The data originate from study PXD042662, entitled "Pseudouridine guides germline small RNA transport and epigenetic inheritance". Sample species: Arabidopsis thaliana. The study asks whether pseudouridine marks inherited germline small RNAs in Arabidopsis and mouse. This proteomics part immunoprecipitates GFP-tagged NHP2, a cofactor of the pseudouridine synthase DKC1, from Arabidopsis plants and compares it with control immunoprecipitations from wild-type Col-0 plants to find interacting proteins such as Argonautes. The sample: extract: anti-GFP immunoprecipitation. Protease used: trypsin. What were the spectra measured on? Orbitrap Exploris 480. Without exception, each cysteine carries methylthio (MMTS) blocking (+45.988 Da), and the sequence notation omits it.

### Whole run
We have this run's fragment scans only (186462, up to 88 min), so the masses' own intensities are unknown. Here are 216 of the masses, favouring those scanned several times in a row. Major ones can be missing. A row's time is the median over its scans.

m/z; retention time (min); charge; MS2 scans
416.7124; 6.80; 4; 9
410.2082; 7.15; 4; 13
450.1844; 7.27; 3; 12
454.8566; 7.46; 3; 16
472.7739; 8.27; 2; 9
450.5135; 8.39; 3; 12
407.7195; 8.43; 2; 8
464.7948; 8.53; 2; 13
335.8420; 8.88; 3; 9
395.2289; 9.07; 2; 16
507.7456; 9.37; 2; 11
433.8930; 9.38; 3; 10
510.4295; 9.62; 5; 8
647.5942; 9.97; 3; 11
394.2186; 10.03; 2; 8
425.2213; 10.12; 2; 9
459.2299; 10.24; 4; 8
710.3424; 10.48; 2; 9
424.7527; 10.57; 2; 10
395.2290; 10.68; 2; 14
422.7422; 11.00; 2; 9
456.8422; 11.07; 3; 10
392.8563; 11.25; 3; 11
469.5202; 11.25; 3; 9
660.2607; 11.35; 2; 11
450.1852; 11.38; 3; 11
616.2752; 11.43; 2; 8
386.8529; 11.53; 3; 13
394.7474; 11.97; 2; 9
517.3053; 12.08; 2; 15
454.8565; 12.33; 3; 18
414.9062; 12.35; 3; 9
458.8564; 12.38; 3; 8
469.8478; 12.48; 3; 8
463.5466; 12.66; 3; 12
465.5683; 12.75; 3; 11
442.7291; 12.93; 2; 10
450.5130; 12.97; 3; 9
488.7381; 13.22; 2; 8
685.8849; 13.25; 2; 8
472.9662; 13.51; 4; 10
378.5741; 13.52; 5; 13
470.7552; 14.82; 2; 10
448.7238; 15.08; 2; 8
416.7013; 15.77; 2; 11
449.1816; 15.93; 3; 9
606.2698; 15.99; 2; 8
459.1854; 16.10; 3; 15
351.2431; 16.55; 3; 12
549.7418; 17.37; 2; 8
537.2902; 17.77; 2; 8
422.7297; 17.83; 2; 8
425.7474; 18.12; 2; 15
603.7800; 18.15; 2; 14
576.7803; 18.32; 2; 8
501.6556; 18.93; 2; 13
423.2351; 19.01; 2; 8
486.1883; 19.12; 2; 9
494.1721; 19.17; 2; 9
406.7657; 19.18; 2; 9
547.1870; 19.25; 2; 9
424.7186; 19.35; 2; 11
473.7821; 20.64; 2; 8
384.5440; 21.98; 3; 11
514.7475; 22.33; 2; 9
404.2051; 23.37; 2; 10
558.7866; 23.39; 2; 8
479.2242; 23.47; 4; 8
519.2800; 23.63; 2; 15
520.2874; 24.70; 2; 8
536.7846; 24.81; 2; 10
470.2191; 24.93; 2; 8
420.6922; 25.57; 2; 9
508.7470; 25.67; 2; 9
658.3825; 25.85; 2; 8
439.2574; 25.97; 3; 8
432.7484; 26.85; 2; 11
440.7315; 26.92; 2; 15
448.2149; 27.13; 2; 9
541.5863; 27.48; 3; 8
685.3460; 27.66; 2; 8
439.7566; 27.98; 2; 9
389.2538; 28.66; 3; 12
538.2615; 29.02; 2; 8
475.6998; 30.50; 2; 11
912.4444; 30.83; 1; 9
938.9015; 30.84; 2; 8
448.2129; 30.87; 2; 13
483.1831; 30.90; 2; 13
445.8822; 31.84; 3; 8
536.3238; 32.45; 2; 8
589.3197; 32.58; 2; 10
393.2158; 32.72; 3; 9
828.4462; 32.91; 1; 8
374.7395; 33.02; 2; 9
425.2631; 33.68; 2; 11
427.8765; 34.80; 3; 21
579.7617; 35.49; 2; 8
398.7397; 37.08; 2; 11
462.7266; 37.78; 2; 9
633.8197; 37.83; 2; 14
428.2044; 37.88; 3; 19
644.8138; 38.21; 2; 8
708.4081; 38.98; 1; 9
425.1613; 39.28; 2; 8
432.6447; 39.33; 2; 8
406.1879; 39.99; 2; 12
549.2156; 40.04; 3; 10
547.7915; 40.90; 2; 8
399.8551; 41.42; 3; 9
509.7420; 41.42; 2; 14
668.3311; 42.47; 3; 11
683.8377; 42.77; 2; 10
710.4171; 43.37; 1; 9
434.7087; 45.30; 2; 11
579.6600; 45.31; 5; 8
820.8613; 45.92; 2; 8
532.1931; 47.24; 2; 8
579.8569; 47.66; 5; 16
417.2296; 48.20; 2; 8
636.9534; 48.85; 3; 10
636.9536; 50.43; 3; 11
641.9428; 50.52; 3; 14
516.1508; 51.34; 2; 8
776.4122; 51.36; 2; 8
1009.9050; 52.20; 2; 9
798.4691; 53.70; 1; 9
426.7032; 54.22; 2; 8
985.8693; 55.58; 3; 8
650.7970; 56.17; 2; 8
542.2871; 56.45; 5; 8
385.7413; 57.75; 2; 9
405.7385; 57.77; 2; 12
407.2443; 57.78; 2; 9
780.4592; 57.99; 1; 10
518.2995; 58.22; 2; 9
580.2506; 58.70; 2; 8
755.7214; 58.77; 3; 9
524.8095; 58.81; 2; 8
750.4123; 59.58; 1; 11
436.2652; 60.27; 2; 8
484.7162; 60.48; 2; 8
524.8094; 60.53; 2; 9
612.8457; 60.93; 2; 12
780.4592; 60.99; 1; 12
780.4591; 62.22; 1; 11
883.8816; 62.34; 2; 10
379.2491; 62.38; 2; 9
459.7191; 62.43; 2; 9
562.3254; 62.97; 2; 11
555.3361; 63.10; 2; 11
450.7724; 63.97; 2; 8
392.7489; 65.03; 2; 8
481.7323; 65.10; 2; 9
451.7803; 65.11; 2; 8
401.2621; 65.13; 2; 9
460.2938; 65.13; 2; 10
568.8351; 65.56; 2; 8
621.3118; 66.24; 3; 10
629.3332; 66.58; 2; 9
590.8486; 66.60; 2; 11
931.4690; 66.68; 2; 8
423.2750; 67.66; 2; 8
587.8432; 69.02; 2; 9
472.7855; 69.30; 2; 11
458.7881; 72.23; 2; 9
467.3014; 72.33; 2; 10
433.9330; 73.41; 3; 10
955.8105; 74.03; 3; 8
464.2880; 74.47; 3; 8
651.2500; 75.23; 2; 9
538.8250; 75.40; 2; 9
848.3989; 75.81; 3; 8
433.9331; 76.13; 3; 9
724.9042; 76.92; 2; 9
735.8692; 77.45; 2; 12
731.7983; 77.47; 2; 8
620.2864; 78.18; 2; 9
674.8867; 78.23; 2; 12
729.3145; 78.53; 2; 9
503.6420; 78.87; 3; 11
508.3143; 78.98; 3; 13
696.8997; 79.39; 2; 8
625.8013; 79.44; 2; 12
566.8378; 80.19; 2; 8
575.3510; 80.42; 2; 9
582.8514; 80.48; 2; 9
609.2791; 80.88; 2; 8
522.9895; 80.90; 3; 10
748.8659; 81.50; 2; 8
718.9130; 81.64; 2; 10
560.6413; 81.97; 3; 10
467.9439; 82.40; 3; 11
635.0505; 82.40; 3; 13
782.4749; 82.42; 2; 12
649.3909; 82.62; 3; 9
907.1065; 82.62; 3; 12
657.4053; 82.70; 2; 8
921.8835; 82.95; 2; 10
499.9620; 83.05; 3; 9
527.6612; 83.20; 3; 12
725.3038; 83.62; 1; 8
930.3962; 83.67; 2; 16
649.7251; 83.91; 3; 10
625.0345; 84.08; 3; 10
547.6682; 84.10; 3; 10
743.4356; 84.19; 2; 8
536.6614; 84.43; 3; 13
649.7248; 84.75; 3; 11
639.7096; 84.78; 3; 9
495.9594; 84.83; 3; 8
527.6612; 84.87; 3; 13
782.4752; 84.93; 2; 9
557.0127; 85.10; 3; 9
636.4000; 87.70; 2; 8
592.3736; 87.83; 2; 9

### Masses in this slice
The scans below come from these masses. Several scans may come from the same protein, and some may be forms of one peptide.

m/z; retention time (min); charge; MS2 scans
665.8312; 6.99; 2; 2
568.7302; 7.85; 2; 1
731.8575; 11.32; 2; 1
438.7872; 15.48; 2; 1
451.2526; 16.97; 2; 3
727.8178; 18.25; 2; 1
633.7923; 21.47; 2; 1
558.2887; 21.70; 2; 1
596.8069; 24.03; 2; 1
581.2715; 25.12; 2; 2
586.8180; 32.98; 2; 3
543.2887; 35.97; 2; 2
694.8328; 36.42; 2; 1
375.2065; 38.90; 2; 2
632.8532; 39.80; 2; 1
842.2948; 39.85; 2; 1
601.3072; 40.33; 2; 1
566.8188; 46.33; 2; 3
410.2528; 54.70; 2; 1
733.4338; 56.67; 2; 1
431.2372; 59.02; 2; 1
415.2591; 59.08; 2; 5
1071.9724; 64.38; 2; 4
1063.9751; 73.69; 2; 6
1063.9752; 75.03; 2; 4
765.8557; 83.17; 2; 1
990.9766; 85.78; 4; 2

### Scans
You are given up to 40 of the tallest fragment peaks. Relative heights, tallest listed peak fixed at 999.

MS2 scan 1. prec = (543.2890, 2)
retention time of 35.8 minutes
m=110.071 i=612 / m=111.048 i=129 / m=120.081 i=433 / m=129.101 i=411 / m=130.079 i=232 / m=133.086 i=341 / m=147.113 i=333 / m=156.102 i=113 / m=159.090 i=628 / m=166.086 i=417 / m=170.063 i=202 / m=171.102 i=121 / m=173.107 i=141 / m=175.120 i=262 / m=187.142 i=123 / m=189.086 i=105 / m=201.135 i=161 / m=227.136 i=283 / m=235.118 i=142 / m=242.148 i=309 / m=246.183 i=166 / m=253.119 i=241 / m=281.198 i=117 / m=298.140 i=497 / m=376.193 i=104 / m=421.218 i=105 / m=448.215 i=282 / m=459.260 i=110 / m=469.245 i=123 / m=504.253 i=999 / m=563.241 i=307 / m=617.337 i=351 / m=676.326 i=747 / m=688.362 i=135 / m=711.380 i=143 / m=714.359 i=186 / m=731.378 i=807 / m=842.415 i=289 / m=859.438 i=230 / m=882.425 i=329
Annotation: 175.120 -> y1 | 376.193 -> y3 | 504.253 -> y5 | 617.337 -> y6 | 731.378 -> y7 | 859.438 -> y8 | 227.136 -> b2 | 469.245 -> b4 | 714.359 -> y7-NH3 | 842.415 -> y8-NH3 | 421.218 -> y8-H2O²⁺
Peptide call: [+42.0106]-ALQNIGASNR 99%
Protein: Probable eukaryotic translation initiation factor 5-1 (At1g36730, Q9C8F1) (or a close relative)

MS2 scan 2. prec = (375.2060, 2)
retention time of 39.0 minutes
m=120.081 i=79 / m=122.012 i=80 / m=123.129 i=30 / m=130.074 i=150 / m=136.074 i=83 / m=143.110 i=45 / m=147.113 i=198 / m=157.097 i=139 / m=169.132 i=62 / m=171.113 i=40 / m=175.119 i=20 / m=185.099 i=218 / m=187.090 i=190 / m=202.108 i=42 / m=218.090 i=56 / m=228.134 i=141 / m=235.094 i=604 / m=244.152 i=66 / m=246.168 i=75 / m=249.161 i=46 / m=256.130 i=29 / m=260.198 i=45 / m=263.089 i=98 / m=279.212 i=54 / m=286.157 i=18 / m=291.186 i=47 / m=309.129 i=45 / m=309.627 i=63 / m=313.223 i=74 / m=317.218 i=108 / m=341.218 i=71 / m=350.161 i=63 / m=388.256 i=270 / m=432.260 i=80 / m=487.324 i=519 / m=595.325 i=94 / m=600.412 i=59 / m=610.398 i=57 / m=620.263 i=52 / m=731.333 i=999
Annotation: 147.113 -> y1 | 260.198 -> y2 | 317.218 -> y3 | 388.256 -> y4 | 487.324 -> y5 | 600.412 -> y6 | 263.089 -> b2 | 235.094 -> a2 | 228.134 -> VAG internal | 341.218 -> LVAG internal
Peptide call: CLVAGLK 99%
Protein: Large ribosomal subunit protein eL27y (RPL27B, Q8LCL3) (or a close relative)

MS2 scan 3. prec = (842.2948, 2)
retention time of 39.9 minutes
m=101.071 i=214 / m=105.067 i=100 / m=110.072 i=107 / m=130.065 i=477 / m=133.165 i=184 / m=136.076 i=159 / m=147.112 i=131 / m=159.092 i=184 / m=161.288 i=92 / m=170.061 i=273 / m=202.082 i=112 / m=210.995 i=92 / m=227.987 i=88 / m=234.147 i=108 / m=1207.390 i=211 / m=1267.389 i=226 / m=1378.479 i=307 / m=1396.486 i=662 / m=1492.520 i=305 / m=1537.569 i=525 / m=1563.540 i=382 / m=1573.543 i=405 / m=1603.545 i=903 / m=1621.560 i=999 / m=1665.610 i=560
Annotation: -
Peptide call: unidentified

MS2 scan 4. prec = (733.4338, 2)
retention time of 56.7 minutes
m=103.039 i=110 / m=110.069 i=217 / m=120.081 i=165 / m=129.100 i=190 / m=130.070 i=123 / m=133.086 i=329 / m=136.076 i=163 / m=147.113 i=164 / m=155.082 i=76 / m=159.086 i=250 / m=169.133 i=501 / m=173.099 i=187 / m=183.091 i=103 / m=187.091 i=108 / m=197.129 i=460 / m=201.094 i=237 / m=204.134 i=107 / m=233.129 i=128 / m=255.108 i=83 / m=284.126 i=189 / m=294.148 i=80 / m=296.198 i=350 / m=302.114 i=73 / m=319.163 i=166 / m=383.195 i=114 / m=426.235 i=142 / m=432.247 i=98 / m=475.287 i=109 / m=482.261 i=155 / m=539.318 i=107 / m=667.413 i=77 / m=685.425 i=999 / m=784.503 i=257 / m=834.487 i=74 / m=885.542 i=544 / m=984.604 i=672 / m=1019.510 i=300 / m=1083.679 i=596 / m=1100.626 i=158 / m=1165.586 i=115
Annotation: 147.113 -> y1 | 475.287 -> y4 | 685.425 -> y6 | 784.503 -> y7 | 885.542 -> y8 | 984.604 -> y9 | 1083.679 -> y10 | 284.126 -> b3 | 383.195 -> b4 | 482.261 -> b5 | 667.413 -> y6-H2O | 169.133 -> PV-CO internal | 197.129 -> PV internal | 296.198 -> PVV internal | 426.235 -> PLSQ internal | 539.318 -> PLSQI internal
Peptide call: GEPVVVTVPLSQIK 99%
Protein: DExH-box ATP-dependent RNA helicase DExH9 (MTR4, Q9XIF2)

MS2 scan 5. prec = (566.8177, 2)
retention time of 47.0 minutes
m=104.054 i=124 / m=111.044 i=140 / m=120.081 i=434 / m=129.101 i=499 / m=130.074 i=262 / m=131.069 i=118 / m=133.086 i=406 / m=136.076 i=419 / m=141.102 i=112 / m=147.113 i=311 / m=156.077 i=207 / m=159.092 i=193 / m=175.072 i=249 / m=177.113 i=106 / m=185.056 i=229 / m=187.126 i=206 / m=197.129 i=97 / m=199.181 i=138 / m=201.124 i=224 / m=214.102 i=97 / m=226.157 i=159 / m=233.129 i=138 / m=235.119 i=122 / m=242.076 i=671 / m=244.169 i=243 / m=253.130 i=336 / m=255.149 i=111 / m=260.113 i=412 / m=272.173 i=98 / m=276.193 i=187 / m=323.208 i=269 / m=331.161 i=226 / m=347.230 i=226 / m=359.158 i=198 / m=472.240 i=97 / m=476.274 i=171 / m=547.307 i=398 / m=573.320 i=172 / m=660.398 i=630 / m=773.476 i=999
Annotation: 147.113 -> y1 | 347.230 -> y3 | 476.274 -> y4 | 547.307 -> y5 | 660.398 -> y6 | 773.476 -> y7 | 359.158 -> b4 | 472.240 -> b5 | 129.101 -> y1-H2O | 185.056 -> b2-H2O | 242.076 -> b3-H2O | 175.072 -> a2 | 331.161 -> a4 | 201.124 -> SL internal
Peptide call: DSGVILAESLK isolated at M+1 99%
Protein: Nucleolar complex-associated protein 3 (NOC3, F4IDJ0)

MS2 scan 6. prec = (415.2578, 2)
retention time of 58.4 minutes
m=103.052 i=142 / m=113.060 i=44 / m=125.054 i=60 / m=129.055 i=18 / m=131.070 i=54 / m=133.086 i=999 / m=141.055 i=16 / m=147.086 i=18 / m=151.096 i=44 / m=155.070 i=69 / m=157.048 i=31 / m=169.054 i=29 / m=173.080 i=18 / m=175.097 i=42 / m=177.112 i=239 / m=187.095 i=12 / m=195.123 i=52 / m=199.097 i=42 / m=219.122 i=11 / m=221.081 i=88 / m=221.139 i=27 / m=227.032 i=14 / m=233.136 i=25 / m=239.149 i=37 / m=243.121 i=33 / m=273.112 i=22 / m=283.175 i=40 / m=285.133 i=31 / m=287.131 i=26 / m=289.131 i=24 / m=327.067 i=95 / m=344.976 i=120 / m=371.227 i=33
Annotation: -
Peptide call: none found

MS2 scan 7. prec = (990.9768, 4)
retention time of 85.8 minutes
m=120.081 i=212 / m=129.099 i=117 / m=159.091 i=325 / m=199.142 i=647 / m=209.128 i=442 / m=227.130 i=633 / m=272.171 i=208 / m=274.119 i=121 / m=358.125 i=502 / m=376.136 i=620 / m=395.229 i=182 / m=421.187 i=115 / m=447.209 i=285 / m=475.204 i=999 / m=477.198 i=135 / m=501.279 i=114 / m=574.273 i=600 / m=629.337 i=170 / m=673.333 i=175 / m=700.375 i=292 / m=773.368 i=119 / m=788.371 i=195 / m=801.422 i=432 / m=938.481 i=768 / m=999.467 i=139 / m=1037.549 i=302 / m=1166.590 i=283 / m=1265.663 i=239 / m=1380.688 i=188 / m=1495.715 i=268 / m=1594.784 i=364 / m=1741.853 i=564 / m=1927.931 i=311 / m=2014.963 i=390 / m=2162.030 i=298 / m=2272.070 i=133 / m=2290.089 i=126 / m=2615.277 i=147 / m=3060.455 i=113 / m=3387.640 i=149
Annotation: 272.171 -> y2 | 501.279 -> y4 | 629.337 -> y5 | 700.375 -> y6 | 801.422 -> y7 | 938.481 -> y8 | 1037.549 -> y9 | 1166.590 -> y10 | 1265.663 -> y11 | 1380.688 -> y12 | 1495.715 -> y13 | 1594.784 -> y14 | 1741.853 -> y15 | 1927.931 -> y16 | 2014.963 -> y17 | 2162.030 -> y18 | 2290.089 -> y19 | 2615.277 -> y22 | 3060.455 -> y26 | 3387.640 -> y29 | 376.136 -> b3 | 475.204 -> b4 | 574.273 -> b5 | 788.371 -> b7 | 999.467 -> y17-NH3²⁺ | 2272.070 -> y19-H2O | 209.128 -> b2-H2O | 358.125 -> b3-H2O | 199.142 -> a2 | 447.209 -> a4 | 274.119 -> SW internal | 421.187 -> FSW internal | 477.198 -> FVDD internal | 120.081 -> imm F | 159.091 -> imm W
Peptide call: [+26.0157]-VTCVVVDISKDDPEVQFSWFVDDVEVHTAQTQPR 90%

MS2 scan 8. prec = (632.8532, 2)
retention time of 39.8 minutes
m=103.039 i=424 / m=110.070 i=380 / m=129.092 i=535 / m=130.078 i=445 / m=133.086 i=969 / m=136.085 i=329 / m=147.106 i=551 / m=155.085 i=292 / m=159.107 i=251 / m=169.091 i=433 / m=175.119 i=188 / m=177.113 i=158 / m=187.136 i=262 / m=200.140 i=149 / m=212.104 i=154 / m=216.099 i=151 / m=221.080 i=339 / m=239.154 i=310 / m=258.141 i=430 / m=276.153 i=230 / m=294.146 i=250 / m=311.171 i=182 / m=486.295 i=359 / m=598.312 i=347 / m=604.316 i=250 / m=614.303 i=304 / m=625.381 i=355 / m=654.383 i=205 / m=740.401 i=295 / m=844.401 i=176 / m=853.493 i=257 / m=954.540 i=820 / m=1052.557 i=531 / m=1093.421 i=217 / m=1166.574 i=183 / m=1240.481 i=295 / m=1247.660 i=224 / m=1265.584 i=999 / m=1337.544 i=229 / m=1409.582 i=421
Annotation: 175.119 -> y1 | 625.381 -> y5 | 740.401 -> y6 | 853.493 -> y7 | 954.540 -> y8 | 212.104 -> b2 | 311.171 -> b3 | 294.146 -> b3-NH3 | 110.070 -> imm H
Peptide call: NPVTLDHLSLR 99%
Protein: Small nuclear ribonucleoprotein SmD1a (SMD1A, Q9SSF1)

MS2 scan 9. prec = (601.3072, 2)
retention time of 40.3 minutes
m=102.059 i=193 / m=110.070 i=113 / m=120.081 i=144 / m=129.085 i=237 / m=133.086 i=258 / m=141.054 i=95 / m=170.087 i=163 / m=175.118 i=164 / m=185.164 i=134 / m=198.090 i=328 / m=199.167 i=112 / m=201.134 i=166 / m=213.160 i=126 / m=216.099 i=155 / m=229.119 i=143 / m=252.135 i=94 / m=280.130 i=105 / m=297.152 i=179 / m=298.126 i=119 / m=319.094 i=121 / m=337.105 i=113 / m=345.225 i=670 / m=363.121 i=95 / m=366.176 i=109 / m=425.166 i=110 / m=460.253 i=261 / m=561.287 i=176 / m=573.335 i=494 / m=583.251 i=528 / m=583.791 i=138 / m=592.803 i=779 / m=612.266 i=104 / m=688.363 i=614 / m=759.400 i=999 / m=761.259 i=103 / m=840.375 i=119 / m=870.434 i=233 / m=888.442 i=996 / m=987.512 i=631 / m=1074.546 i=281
Annotation: -
Peptide call: no reliable match

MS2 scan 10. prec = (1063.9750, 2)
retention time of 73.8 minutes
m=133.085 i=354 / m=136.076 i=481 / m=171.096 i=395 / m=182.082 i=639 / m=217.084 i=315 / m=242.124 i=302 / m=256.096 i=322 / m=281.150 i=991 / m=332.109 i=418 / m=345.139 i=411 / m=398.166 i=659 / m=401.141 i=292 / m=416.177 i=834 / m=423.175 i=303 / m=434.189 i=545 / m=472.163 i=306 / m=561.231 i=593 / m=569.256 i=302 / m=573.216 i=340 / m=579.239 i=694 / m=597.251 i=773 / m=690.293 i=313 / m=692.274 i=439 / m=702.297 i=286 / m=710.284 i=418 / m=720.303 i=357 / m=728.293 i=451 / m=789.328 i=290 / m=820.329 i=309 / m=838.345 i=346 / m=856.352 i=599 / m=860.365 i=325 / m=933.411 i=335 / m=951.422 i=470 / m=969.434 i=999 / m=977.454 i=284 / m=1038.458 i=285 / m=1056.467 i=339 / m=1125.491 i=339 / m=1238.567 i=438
Annotation: 182.082 -> y1 | 281.150 -> y2 | 434.189 -> b5 | 597.251 -> b6 | 728.293 -> b7 | 856.352 -> b8 | 969.434 -> b9 | 1056.467 -> b10 | 345.139 -> b4-H2O | 416.177 -> b5-H2O | 579.239 -> b6-H2O | 710.284 -> b7-H2O | 838.345 -> b8-H2O | 951.422 -> b9-H2O | 1038.458 -> b10-H2O | 1125.491 -> b11-H2O | 1238.567 -> b12-H2O | 569.256 -> a6 | 332.109 -> SED internal | 136.076 -> imm Y
Peptide call: SSSTAYMQLSSLTSEDSAVY 90%

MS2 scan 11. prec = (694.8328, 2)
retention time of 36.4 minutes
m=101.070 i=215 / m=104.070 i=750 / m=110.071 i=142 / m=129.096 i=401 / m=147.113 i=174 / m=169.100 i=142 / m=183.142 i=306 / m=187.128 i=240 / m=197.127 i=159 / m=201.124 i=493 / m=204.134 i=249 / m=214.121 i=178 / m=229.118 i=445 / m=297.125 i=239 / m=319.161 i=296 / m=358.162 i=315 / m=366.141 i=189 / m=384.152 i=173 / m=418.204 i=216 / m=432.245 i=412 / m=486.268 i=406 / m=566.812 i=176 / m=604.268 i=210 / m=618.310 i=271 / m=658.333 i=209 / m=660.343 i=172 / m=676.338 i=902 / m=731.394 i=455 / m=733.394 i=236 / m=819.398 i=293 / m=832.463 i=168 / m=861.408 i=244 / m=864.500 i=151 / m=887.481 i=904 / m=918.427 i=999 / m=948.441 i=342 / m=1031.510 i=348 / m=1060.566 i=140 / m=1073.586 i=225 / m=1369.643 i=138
Annotation: 418.204 -> y4 | 604.268 -> y6 | 861.408 -> y9 | 918.427 -> y10 | 1031.510 -> y11 | 229.118 -> b2 | 358.162 -> b3 | 201.124 -> a2
Peptide call: DLEIGGTVADGEGR 90%
Protein: At1g80930/F23A5_23 (At1g80930, Q9SAG7)
Likely also present: EGQSVGVIADGIDK (2+), giving 147.113 -> y1 | 432.245 -> y4 | 618.310 -> y6 | 731.394 -> y7 | 887.481 -> y9 | 1073.586 -> y11

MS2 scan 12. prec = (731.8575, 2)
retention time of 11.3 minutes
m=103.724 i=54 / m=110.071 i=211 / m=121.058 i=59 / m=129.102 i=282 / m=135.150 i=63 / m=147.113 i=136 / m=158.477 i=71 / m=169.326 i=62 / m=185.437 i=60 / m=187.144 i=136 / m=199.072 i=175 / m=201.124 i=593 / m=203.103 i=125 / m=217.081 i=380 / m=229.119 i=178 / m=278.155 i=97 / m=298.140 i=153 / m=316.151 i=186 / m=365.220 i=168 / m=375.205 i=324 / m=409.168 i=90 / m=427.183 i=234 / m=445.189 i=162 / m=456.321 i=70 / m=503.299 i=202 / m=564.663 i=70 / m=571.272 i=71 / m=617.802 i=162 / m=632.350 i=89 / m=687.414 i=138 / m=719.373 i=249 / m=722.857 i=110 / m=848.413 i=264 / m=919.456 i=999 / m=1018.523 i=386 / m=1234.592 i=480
Annotation: 147.113 -> y1 | 278.155 -> y2 | 375.205 -> y3 | 503.299 -> y4 | 632.350 -> y5 | 719.373 -> y6 | 848.413 -> y7 | 919.456 -> y8 | 1018.523 -> y9 | 1234.592 -> y11 | 617.802 -> y11²⁺ | 229.119 -> b2 | 316.151 -> b3 | 445.189 -> b4 | 129.102 -> y1-H2O | 298.140 -> b3-H2O | 427.183 -> b4-H2O | 201.124 -> a2 | 722.857 -> parent-H2O²⁺ | 199.072 -> SE-H2O internal | 217.081 -> SE internal
Peptide call: EVSEVAESEKPMK 99%
Protein: Ribosomal protein L1p/L10e family (T20N10_10, Q9LXT5)

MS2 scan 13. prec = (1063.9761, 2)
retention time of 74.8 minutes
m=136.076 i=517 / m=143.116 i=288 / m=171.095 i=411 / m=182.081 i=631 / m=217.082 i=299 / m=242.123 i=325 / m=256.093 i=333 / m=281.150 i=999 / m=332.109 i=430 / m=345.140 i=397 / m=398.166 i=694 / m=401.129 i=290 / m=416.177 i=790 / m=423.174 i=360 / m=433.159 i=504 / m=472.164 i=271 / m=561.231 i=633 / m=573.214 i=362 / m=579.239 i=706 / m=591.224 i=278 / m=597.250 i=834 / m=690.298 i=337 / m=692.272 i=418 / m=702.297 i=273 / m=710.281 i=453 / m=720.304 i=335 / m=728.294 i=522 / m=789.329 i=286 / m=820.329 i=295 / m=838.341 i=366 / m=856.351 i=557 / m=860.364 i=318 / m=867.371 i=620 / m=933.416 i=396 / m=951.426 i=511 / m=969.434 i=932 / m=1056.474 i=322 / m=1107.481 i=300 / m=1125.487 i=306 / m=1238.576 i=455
Same precursor as scan 10. The peaks in common include scan 10's b6, b7, b8, b9, b10, y1 and y2.
Annotation: 182.081 -> y1 | 281.150 -> y2 | 597.250 -> b6 | 728.294 -> b7 | 856.351 -> b8 | 969.434 -> b9 | 1056.474 -> b10 | 345.140 -> b4-H2O | 416.177 -> b5-H2O | 579.239 -> b6-H2O | 710.281 -> b7-H2O | 838.341 -> b8-H2O | 951.426 -> b9-H2O | 1125.487 -> b11-H2O | 1238.576 -> b12-H2O | 217.082 -> SE internal | 332.109 -> SED internal | 433.159 -> TSED internal | 136.076 -> imm Y
Peptide call: SSSTAYMQLSSLTSEDSAVY 90%

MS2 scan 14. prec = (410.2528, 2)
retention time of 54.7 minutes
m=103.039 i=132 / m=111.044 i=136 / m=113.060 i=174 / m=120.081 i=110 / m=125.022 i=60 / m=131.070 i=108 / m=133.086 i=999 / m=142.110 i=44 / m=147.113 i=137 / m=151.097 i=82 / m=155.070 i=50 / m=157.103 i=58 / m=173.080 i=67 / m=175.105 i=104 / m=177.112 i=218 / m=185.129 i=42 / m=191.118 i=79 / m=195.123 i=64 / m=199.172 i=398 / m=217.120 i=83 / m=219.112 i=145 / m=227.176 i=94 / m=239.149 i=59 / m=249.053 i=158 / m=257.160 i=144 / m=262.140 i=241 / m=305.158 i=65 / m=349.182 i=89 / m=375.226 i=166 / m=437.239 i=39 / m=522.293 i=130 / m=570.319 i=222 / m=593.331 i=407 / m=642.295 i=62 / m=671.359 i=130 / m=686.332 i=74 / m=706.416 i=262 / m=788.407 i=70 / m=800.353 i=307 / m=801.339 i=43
Annotation: 147.113 -> y1 | 262.140 -> y2 | 375.226 -> y3 | 522.293 -> y4 | 593.331 -> y5 | 706.416 -> y6 | 227.176 -> b2 | 120.081 -> imm F
Peptide call: LLAFLDK 99%
Protein: Alpha-xylosidase 1 (XYL1, Q9S7Y7)

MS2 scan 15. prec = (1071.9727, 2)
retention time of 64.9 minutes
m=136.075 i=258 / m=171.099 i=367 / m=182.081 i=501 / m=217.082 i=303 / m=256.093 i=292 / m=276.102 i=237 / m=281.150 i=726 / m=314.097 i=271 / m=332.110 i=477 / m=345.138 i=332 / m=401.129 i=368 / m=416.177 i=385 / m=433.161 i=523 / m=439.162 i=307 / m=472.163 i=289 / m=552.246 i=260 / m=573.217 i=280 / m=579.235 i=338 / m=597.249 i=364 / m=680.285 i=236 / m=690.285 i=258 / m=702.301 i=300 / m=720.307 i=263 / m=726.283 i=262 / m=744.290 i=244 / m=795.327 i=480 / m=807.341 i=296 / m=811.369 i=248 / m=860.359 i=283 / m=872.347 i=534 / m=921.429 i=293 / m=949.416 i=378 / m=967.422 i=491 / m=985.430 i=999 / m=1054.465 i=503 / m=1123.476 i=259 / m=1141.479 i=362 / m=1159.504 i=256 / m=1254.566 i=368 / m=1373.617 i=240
Relative to scan 13, the neutral mass is about 15.99 Da heavier. Recurring here: that scan's b6, y1 and y2. Moved by the same mass: that scan's b7 to 744.290, b8 to 872.347, b9 to 985.430.
Annotation: 182.081 -> y1 | 281.150 -> y2 | 597.249 -> b6 | 744.290 -> b7 | 872.347 -> b8 | 985.430 -> b9 | 1159.504 -> b11 | 1373.617 -> b13 | 345.138 -> b4-H2O | 416.177 -> b5-H2O | 579.235 -> b6-H2O | 680.285 -> b7-CH4SO | 726.283 -> b7-H2O | 921.429 -> b9-CH4SO | 967.422 -> b9-H2O | 1054.465 -> b10-H2O | 1141.479 -> b11-H2O | 1254.566 -> b12-H2O | 217.082 -> SE internal | 276.102 -> M[+15.9949]Q internal | 314.097 -> SED-H2O internal | 332.110 -> SED internal | 439.162 -> YM[+15.9949]Q internal | 552.246 -> YM[+15.9949]QL internal | 136.075 -> imm Y
Peptide call: SSSTAYM[+15.9949]QLSSLTSEDSAVY 90%

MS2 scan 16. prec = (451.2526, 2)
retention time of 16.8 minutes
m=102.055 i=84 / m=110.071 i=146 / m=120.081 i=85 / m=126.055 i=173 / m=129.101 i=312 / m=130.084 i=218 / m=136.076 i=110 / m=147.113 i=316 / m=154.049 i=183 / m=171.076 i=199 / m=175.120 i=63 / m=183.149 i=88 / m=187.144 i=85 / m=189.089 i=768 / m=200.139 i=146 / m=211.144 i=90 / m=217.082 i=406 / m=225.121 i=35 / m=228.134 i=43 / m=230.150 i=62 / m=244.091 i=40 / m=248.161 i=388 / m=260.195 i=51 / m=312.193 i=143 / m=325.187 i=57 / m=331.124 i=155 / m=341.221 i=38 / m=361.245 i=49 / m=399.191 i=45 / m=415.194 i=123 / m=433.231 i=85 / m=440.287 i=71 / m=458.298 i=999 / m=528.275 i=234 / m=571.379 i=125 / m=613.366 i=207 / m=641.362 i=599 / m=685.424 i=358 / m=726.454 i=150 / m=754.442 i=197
Annotation: 147.113 -> y1 | 248.161 -> y2 | 361.245 -> y3 | 458.298 -> y4 | 571.379 -> y5 | 685.424 -> y6 | 217.082 -> b2 | 331.124 -> b3 | 129.101 -> y1-H2O | 130.084 -> y1-NH3 | 230.150 -> y2-H2O | 440.287 -> y4-H2O | 189.089 -> a2 | 183.149 -> IP-CO internal | 200.139 -> NI-CO internal | 211.144 -> IP internal | 228.134 -> NI internal | 244.091 -> EN internal | 312.193 -> PIT internal | 325.187 -> NIP internal | 102.055 -> imm E
Peptide call: SENIPITK 99%
Protein: Ribosomal protein L1p/L10e family (T20N10_10, Q9LXT5)

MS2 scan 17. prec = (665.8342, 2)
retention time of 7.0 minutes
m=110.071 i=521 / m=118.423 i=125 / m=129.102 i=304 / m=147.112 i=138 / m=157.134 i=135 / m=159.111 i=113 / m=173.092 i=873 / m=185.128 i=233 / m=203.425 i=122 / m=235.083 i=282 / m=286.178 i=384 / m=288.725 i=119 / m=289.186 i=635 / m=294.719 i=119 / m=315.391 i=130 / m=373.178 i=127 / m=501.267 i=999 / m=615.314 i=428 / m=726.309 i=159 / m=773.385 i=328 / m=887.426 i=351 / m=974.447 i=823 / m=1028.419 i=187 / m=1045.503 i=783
Annotation: 147.112 -> y1 | 501.267 -> y4 | 615.314 -> y5 | 773.385 -> y7 | 887.426 -> y8 | 974.447 -> y9 | 1045.503 -> y10 | 173.092 -> b2 | 286.178 -> b3 | 129.102 -> y1-H2O | 157.134 -> AL-CO internal | 185.128 -> AL internal
Peptide call: TALASNSANPQEK 99%
Protein: Probable eukaryotic translation initiation factor 5-1 (At1g36730, Q9C8F1)

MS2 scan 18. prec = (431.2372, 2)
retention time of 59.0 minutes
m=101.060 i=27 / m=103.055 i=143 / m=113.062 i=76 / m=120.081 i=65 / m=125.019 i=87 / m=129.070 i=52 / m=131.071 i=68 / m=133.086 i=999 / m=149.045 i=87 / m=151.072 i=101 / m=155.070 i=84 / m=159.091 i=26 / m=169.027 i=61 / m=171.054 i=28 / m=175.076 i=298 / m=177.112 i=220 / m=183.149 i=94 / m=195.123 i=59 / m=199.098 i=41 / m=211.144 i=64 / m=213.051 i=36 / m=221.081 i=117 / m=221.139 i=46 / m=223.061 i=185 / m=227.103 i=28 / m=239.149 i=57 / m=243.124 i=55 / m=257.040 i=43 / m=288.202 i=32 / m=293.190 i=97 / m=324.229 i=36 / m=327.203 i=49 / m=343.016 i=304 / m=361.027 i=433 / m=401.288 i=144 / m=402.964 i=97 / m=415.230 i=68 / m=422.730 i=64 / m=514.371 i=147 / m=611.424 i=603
Annotation: 288.202 -> y2 | 401.288 -> y3 | 514.371 -> y4 | 611.424 -> y5 | 223.061 -> a2 | 422.730 -> parent-NH3²⁺ | 324.229 -> PLL internal
Peptide call: TCPLLLR 98%
Protein: Histone deacetylase complex subunit SAP18 (At2g45640, O64644)

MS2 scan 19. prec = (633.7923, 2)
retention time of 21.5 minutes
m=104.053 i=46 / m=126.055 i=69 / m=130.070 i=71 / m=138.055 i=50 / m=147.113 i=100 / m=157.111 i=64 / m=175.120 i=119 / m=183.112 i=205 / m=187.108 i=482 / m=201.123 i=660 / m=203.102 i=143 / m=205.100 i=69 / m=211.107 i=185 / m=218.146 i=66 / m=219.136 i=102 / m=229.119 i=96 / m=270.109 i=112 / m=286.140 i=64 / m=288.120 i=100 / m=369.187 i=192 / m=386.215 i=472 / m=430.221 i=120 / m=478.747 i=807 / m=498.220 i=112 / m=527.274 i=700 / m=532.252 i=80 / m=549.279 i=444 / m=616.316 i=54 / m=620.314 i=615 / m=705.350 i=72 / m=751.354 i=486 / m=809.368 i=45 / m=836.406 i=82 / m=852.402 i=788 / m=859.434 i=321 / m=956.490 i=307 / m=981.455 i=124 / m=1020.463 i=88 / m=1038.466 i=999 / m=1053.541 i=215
Annotation: 175.120 -> y1 | 386.215 -> y3 | 549.279 -> y4 | 620.314 -> y5 | 751.354 -> y6 | 852.402 -> y7 | 981.455 -> y8 | 1038.466 -> y9 | 229.119 -> b2 | 286.140 -> b3 | 369.187 -> y3-NH3 | 532.252 -> y4-NH3 | 1020.463 -> y9-H2O | 211.107 -> b2-H2O | 498.220 -> b5-H2O | 201.123 -> a2 | 270.109 -> GET-H2O internal | 288.120 -> GET internal | 104.053 -> imm M
Peptide call: EVGETMAYPNR 99%
Protein: Histone deacetylase complex subunit SAP18 (At2g45640, O64644)

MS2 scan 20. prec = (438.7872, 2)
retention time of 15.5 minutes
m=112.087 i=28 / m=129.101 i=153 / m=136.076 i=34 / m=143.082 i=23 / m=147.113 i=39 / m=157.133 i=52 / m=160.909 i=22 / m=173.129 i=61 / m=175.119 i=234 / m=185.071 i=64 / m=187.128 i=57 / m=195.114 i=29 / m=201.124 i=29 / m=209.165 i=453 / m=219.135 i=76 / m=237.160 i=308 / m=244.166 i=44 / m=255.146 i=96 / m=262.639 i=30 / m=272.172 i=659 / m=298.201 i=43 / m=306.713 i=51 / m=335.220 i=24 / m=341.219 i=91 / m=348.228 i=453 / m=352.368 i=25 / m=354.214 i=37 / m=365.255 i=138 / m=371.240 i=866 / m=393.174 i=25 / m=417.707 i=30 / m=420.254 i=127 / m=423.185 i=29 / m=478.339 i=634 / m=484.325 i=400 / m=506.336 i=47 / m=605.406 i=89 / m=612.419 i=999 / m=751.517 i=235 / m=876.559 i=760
Annotation: 147.113 -> y1 | 506.336 -> y4 | 371.240 -> b3 | 484.325 -> b4 | 129.101 -> y1-H2O | 354.214 -> b3-NH3 | 112.087 -> imm R-NH3
Peptide call: TLRLFVK 70%
Protein: Alpha-xylosidase 1 (XYL1, Q9S7Y7), if the peptide is right

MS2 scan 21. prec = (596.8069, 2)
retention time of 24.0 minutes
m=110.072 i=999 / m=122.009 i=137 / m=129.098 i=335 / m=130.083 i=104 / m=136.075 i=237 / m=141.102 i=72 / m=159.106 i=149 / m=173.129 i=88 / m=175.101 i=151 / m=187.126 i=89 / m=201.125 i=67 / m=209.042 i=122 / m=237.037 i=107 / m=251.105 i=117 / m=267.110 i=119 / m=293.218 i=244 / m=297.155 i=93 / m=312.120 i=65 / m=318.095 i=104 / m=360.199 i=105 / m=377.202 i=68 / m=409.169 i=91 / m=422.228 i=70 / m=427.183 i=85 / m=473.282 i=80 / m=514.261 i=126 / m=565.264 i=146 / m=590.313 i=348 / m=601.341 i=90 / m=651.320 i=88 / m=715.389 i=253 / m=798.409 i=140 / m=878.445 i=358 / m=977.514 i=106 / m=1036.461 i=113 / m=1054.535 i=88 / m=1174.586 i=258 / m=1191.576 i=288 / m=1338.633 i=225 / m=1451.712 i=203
Annotation: 360.199 -> y3 | 473.282 -> y4 | 601.341 -> y5 | 715.389 -> y6 | 878.445 -> y7 | 977.514 -> y8 | 297.155 -> b3-H2O | 136.075 -> imm Y
Peptide call: QSVYNQIANR 99%
Protein: Nucleolar complex-associated protein 3 (NOC3, F4IDJ0)

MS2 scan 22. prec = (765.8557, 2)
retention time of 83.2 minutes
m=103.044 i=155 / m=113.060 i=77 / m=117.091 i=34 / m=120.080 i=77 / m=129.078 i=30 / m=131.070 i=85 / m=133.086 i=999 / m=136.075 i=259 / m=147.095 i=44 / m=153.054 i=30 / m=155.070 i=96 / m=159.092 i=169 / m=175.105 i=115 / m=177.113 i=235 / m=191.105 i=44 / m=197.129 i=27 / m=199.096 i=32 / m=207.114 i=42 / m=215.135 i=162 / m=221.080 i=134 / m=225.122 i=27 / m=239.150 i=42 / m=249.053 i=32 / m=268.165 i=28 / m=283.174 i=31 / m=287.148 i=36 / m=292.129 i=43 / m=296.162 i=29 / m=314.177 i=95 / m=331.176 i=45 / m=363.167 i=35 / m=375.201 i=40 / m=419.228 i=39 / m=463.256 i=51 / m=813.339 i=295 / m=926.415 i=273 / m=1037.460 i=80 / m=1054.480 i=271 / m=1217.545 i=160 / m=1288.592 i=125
Annotation: 813.339 -> y6 | 926.415 -> y7 | 1054.480 -> y8 | 1217.545 -> y9 | 1288.592 -> y10 | 314.177 -> b3 | 1037.460 -> y8-NH3 | 225.122 -> b2-H2O | 296.162 -> b3-H2O | 363.167 -> AYQ internal | 120.080 -> imm F | 136.075 -> imm Y
Peptide call: ELAYQICNEFVR 90%
Protein: DEAD-box ATP-dependent RNA helicase 56 (RH56, Q9LFN6)

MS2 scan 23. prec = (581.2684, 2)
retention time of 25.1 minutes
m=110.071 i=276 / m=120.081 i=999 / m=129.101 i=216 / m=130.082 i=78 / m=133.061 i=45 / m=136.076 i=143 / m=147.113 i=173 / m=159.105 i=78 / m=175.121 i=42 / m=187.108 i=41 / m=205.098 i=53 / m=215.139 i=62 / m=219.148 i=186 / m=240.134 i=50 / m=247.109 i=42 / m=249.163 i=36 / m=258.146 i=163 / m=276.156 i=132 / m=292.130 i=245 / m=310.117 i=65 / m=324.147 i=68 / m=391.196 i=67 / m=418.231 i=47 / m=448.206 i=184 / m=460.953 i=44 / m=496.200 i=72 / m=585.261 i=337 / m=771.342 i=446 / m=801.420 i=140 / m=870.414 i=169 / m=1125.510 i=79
Annotation: 147.113 -> y1 | 276.156 -> y2 | 448.206 -> y4 | 585.261 -> y5 | 771.342 -> y6 | 870.414 -> y7 | 292.130 -> b3 | 391.196 -> b4 | 129.101 -> y1-H2O | 258.146 -> y2-H2O | 205.098 -> GF internal | 310.117 -> HGD internal | 324.147 -> WH internal | 110.071 -> imm H | 120.081 -> imm F
Peptide call: SGFVWHGDEK 99%
Protein: DEK domain-containing chromatin-associated protein 3 (DEK3, Q9SUA1)

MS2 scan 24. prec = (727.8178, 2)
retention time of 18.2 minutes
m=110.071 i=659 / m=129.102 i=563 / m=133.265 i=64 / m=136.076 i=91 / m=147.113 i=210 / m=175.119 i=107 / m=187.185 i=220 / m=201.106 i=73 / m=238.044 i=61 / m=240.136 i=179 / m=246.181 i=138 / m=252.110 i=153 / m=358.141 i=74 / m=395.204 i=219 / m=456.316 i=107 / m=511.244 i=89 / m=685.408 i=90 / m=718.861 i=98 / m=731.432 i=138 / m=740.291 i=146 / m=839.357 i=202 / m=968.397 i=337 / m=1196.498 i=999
Annotation: 175.119 -> y1 | 395.204 -> y3 | 740.291 -> y6 | 839.357 -> y7 | 968.397 -> y8 | 1196.498 -> y10 | 240.136 -> b2-H2O | 358.141 -> EPM internal | 136.076 -> imm Y
Peptide call: KEPMEVDDDYGR isolated at M+1 99%
Protein: At1g80930/F23A5_23 (At1g80930, Q9SAG7)

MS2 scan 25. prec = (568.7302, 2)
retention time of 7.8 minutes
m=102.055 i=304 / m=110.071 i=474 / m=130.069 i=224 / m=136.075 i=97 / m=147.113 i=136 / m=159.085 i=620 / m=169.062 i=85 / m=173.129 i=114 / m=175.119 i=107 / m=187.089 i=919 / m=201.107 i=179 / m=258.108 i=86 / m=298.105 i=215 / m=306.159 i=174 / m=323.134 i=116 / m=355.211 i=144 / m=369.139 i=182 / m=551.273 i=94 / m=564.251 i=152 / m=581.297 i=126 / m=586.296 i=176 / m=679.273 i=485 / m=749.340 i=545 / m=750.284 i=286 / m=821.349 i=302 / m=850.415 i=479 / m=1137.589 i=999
Annotation: 175.119 -> y1 | 306.159 -> y2 | 564.251 -> y4 | 679.273 -> y5 | 821.349 -> y7 | 169.062 -> b2-H2O | 298.105 -> b3-H2O | 369.139 -> b4-H2O | 102.055 -> a1 | 258.108 -> GEA internal
Peptide call: EGEAADEEMR 99%
Protein: Probable eukaryotic translation initiation factor 5-1 (At1g36730, Q9C8F1)

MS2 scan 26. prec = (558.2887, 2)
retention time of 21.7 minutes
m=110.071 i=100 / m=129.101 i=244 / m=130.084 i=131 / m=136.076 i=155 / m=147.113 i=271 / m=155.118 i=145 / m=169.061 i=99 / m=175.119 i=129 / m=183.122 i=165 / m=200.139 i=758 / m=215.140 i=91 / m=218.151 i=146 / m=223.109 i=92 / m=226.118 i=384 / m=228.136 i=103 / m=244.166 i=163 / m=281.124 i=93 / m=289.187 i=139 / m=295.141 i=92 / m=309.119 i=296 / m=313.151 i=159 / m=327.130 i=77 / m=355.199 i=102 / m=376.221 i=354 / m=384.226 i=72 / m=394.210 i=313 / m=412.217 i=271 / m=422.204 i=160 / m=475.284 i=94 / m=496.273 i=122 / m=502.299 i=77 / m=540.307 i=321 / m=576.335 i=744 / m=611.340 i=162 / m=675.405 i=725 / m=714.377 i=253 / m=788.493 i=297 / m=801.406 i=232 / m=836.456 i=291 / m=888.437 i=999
Annotation: 175.119 -> y1 | 502.299 -> y4 | 714.377 -> y6 | 801.406 -> y7 | 888.437 -> y8 | 228.136 -> b2 | 200.139 -> a2
Peptide call: NISSPDEVVR 99%
Protein: Nucleolar complex-associated protein 3 (NOC3, F4IDJ0)

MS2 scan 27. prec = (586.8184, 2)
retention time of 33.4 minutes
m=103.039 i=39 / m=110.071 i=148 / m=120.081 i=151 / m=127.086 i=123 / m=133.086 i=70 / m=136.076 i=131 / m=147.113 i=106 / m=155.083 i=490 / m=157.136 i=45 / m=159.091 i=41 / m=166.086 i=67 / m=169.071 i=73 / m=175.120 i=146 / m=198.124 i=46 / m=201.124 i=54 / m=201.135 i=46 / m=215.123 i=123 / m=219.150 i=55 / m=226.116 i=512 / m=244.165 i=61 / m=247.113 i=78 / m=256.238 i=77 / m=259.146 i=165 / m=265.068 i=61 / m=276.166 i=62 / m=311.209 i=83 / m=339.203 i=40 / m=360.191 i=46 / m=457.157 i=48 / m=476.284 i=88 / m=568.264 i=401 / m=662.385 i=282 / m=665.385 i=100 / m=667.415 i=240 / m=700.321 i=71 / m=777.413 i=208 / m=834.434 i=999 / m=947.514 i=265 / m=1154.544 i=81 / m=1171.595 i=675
Annotation: 175.120 -> y1 | 276.166 -> y2 | 476.284 -> y4 | 662.385 -> y6 | 777.413 -> y7 | 834.434 -> y8 | 947.514 -> y9 | 155.083 -> b2 | 226.116 -> b3 | 339.203 -> b4 | 127.086 -> a2 | 198.124 -> a3 | 311.209 -> a4 | 201.124 -> SI internal
Peptide call: [+26.0157]-AGALGDSVSITR 85%
Protein: Large ribosomal subunit protein eL22y (RPL22C, Q9FE58)

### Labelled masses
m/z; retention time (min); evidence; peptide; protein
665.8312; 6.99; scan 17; TALASNSANPQEK; At1g36730
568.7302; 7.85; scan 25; EGEAADEEMR; At1g36730
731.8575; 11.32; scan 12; EVSEVAESEKPMK; Ribosomal protein L1p/L10e family (Q9LXT5)
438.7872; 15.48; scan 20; TLRLFVK (uncertain); XYL1, if the peptide is right
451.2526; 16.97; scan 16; SENIPITK; Ribosomal protein L1p/L10e family (Q9LXT5)
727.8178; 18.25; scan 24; KEPMEVDDDYGR isolated at M+1; At1g80930/F23A5_23 (Q9SAG7)
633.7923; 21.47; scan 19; EVGETMAYPNR; At2g45640
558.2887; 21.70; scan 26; NISSPDEVVR; NOC3
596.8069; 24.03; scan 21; QSVYNQIANR; NOC3
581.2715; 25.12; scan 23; SGFVWHGDEK; DEK3
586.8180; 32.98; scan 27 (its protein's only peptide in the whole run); [+26.0157]-AGALGDSVSITR; RPL22C (rests on one peptide)
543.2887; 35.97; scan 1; [+42.0106]-ALQNIGASNR; At1g36730 (or a close relative)
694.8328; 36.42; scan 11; DLEIGGTVADGEGR; At1g80930/F23A5_23 (Q9SAG7)
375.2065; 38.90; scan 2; CLVAGLK; RPL27B (or a close relative)
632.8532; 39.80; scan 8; NPVTLDHLSLR; SMD1A
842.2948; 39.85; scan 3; unassigned; -
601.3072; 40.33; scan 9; unassigned; -
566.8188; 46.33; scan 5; DSGVILAESLK isolated at M+1; NOC3
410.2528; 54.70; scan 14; LLAFLDK; XYL1
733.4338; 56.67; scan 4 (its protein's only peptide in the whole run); GEPVVVTVPLSQIK; MTR4 (rests on one peptide)
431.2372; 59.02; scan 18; TCPLLLR; At2g45640
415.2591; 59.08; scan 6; unassigned; -
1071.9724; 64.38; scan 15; SSSTAYM[+15.9949]QLSSLTSEDSAVY; -
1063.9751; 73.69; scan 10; SSSTAYMQLSSLTSEDSAVY; -
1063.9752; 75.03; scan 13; SSSTAYMQLSSLTSEDSAVY; -
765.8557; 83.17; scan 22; ELAYQICNEFVR; RH56
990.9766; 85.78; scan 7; [+26.0157]-VTCVVVDISKDDPEVQFSWFVDDVEVHTAQTQPR; -

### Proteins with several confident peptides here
- Scans 1, 17 and 25: 3 peptides of Probable eukaryotic translation initiation factor 5-1 (At1g36730, Q9C8F1). These scans cover residues 2-11, 169-178 and 311-323 of its 439 residues. 1 of the peptides could also come from a close relative.
- Scans 5, 21 and 26: 3 peptides of Nucleolar complex-associated protein 3 (NOC3, F4IDJ0). These scans cover residues 290-299, 324-333 and 595-605 of its 830 residues.
- Scans 11 and 24: 2 peptides of At1g80930/F23A5_23 (At1g80930, Q9SAG7). These scans cover residues 56-69 and 146-157 of its 900 residues.
- Scans 12 and 16: 2 peptides of Ribosomal protein L1p/L10e family (T20N10_10, Q9LXT5). These scans cover residues 117-124 and 353-365 of its 446 residues.
- Scans 18 and 19: 2 peptides of Histone deacetylase complex subunit SAP18 (At2g45640, O64644). These scans cover residues 38-44 and 117-127 of its 152 residues.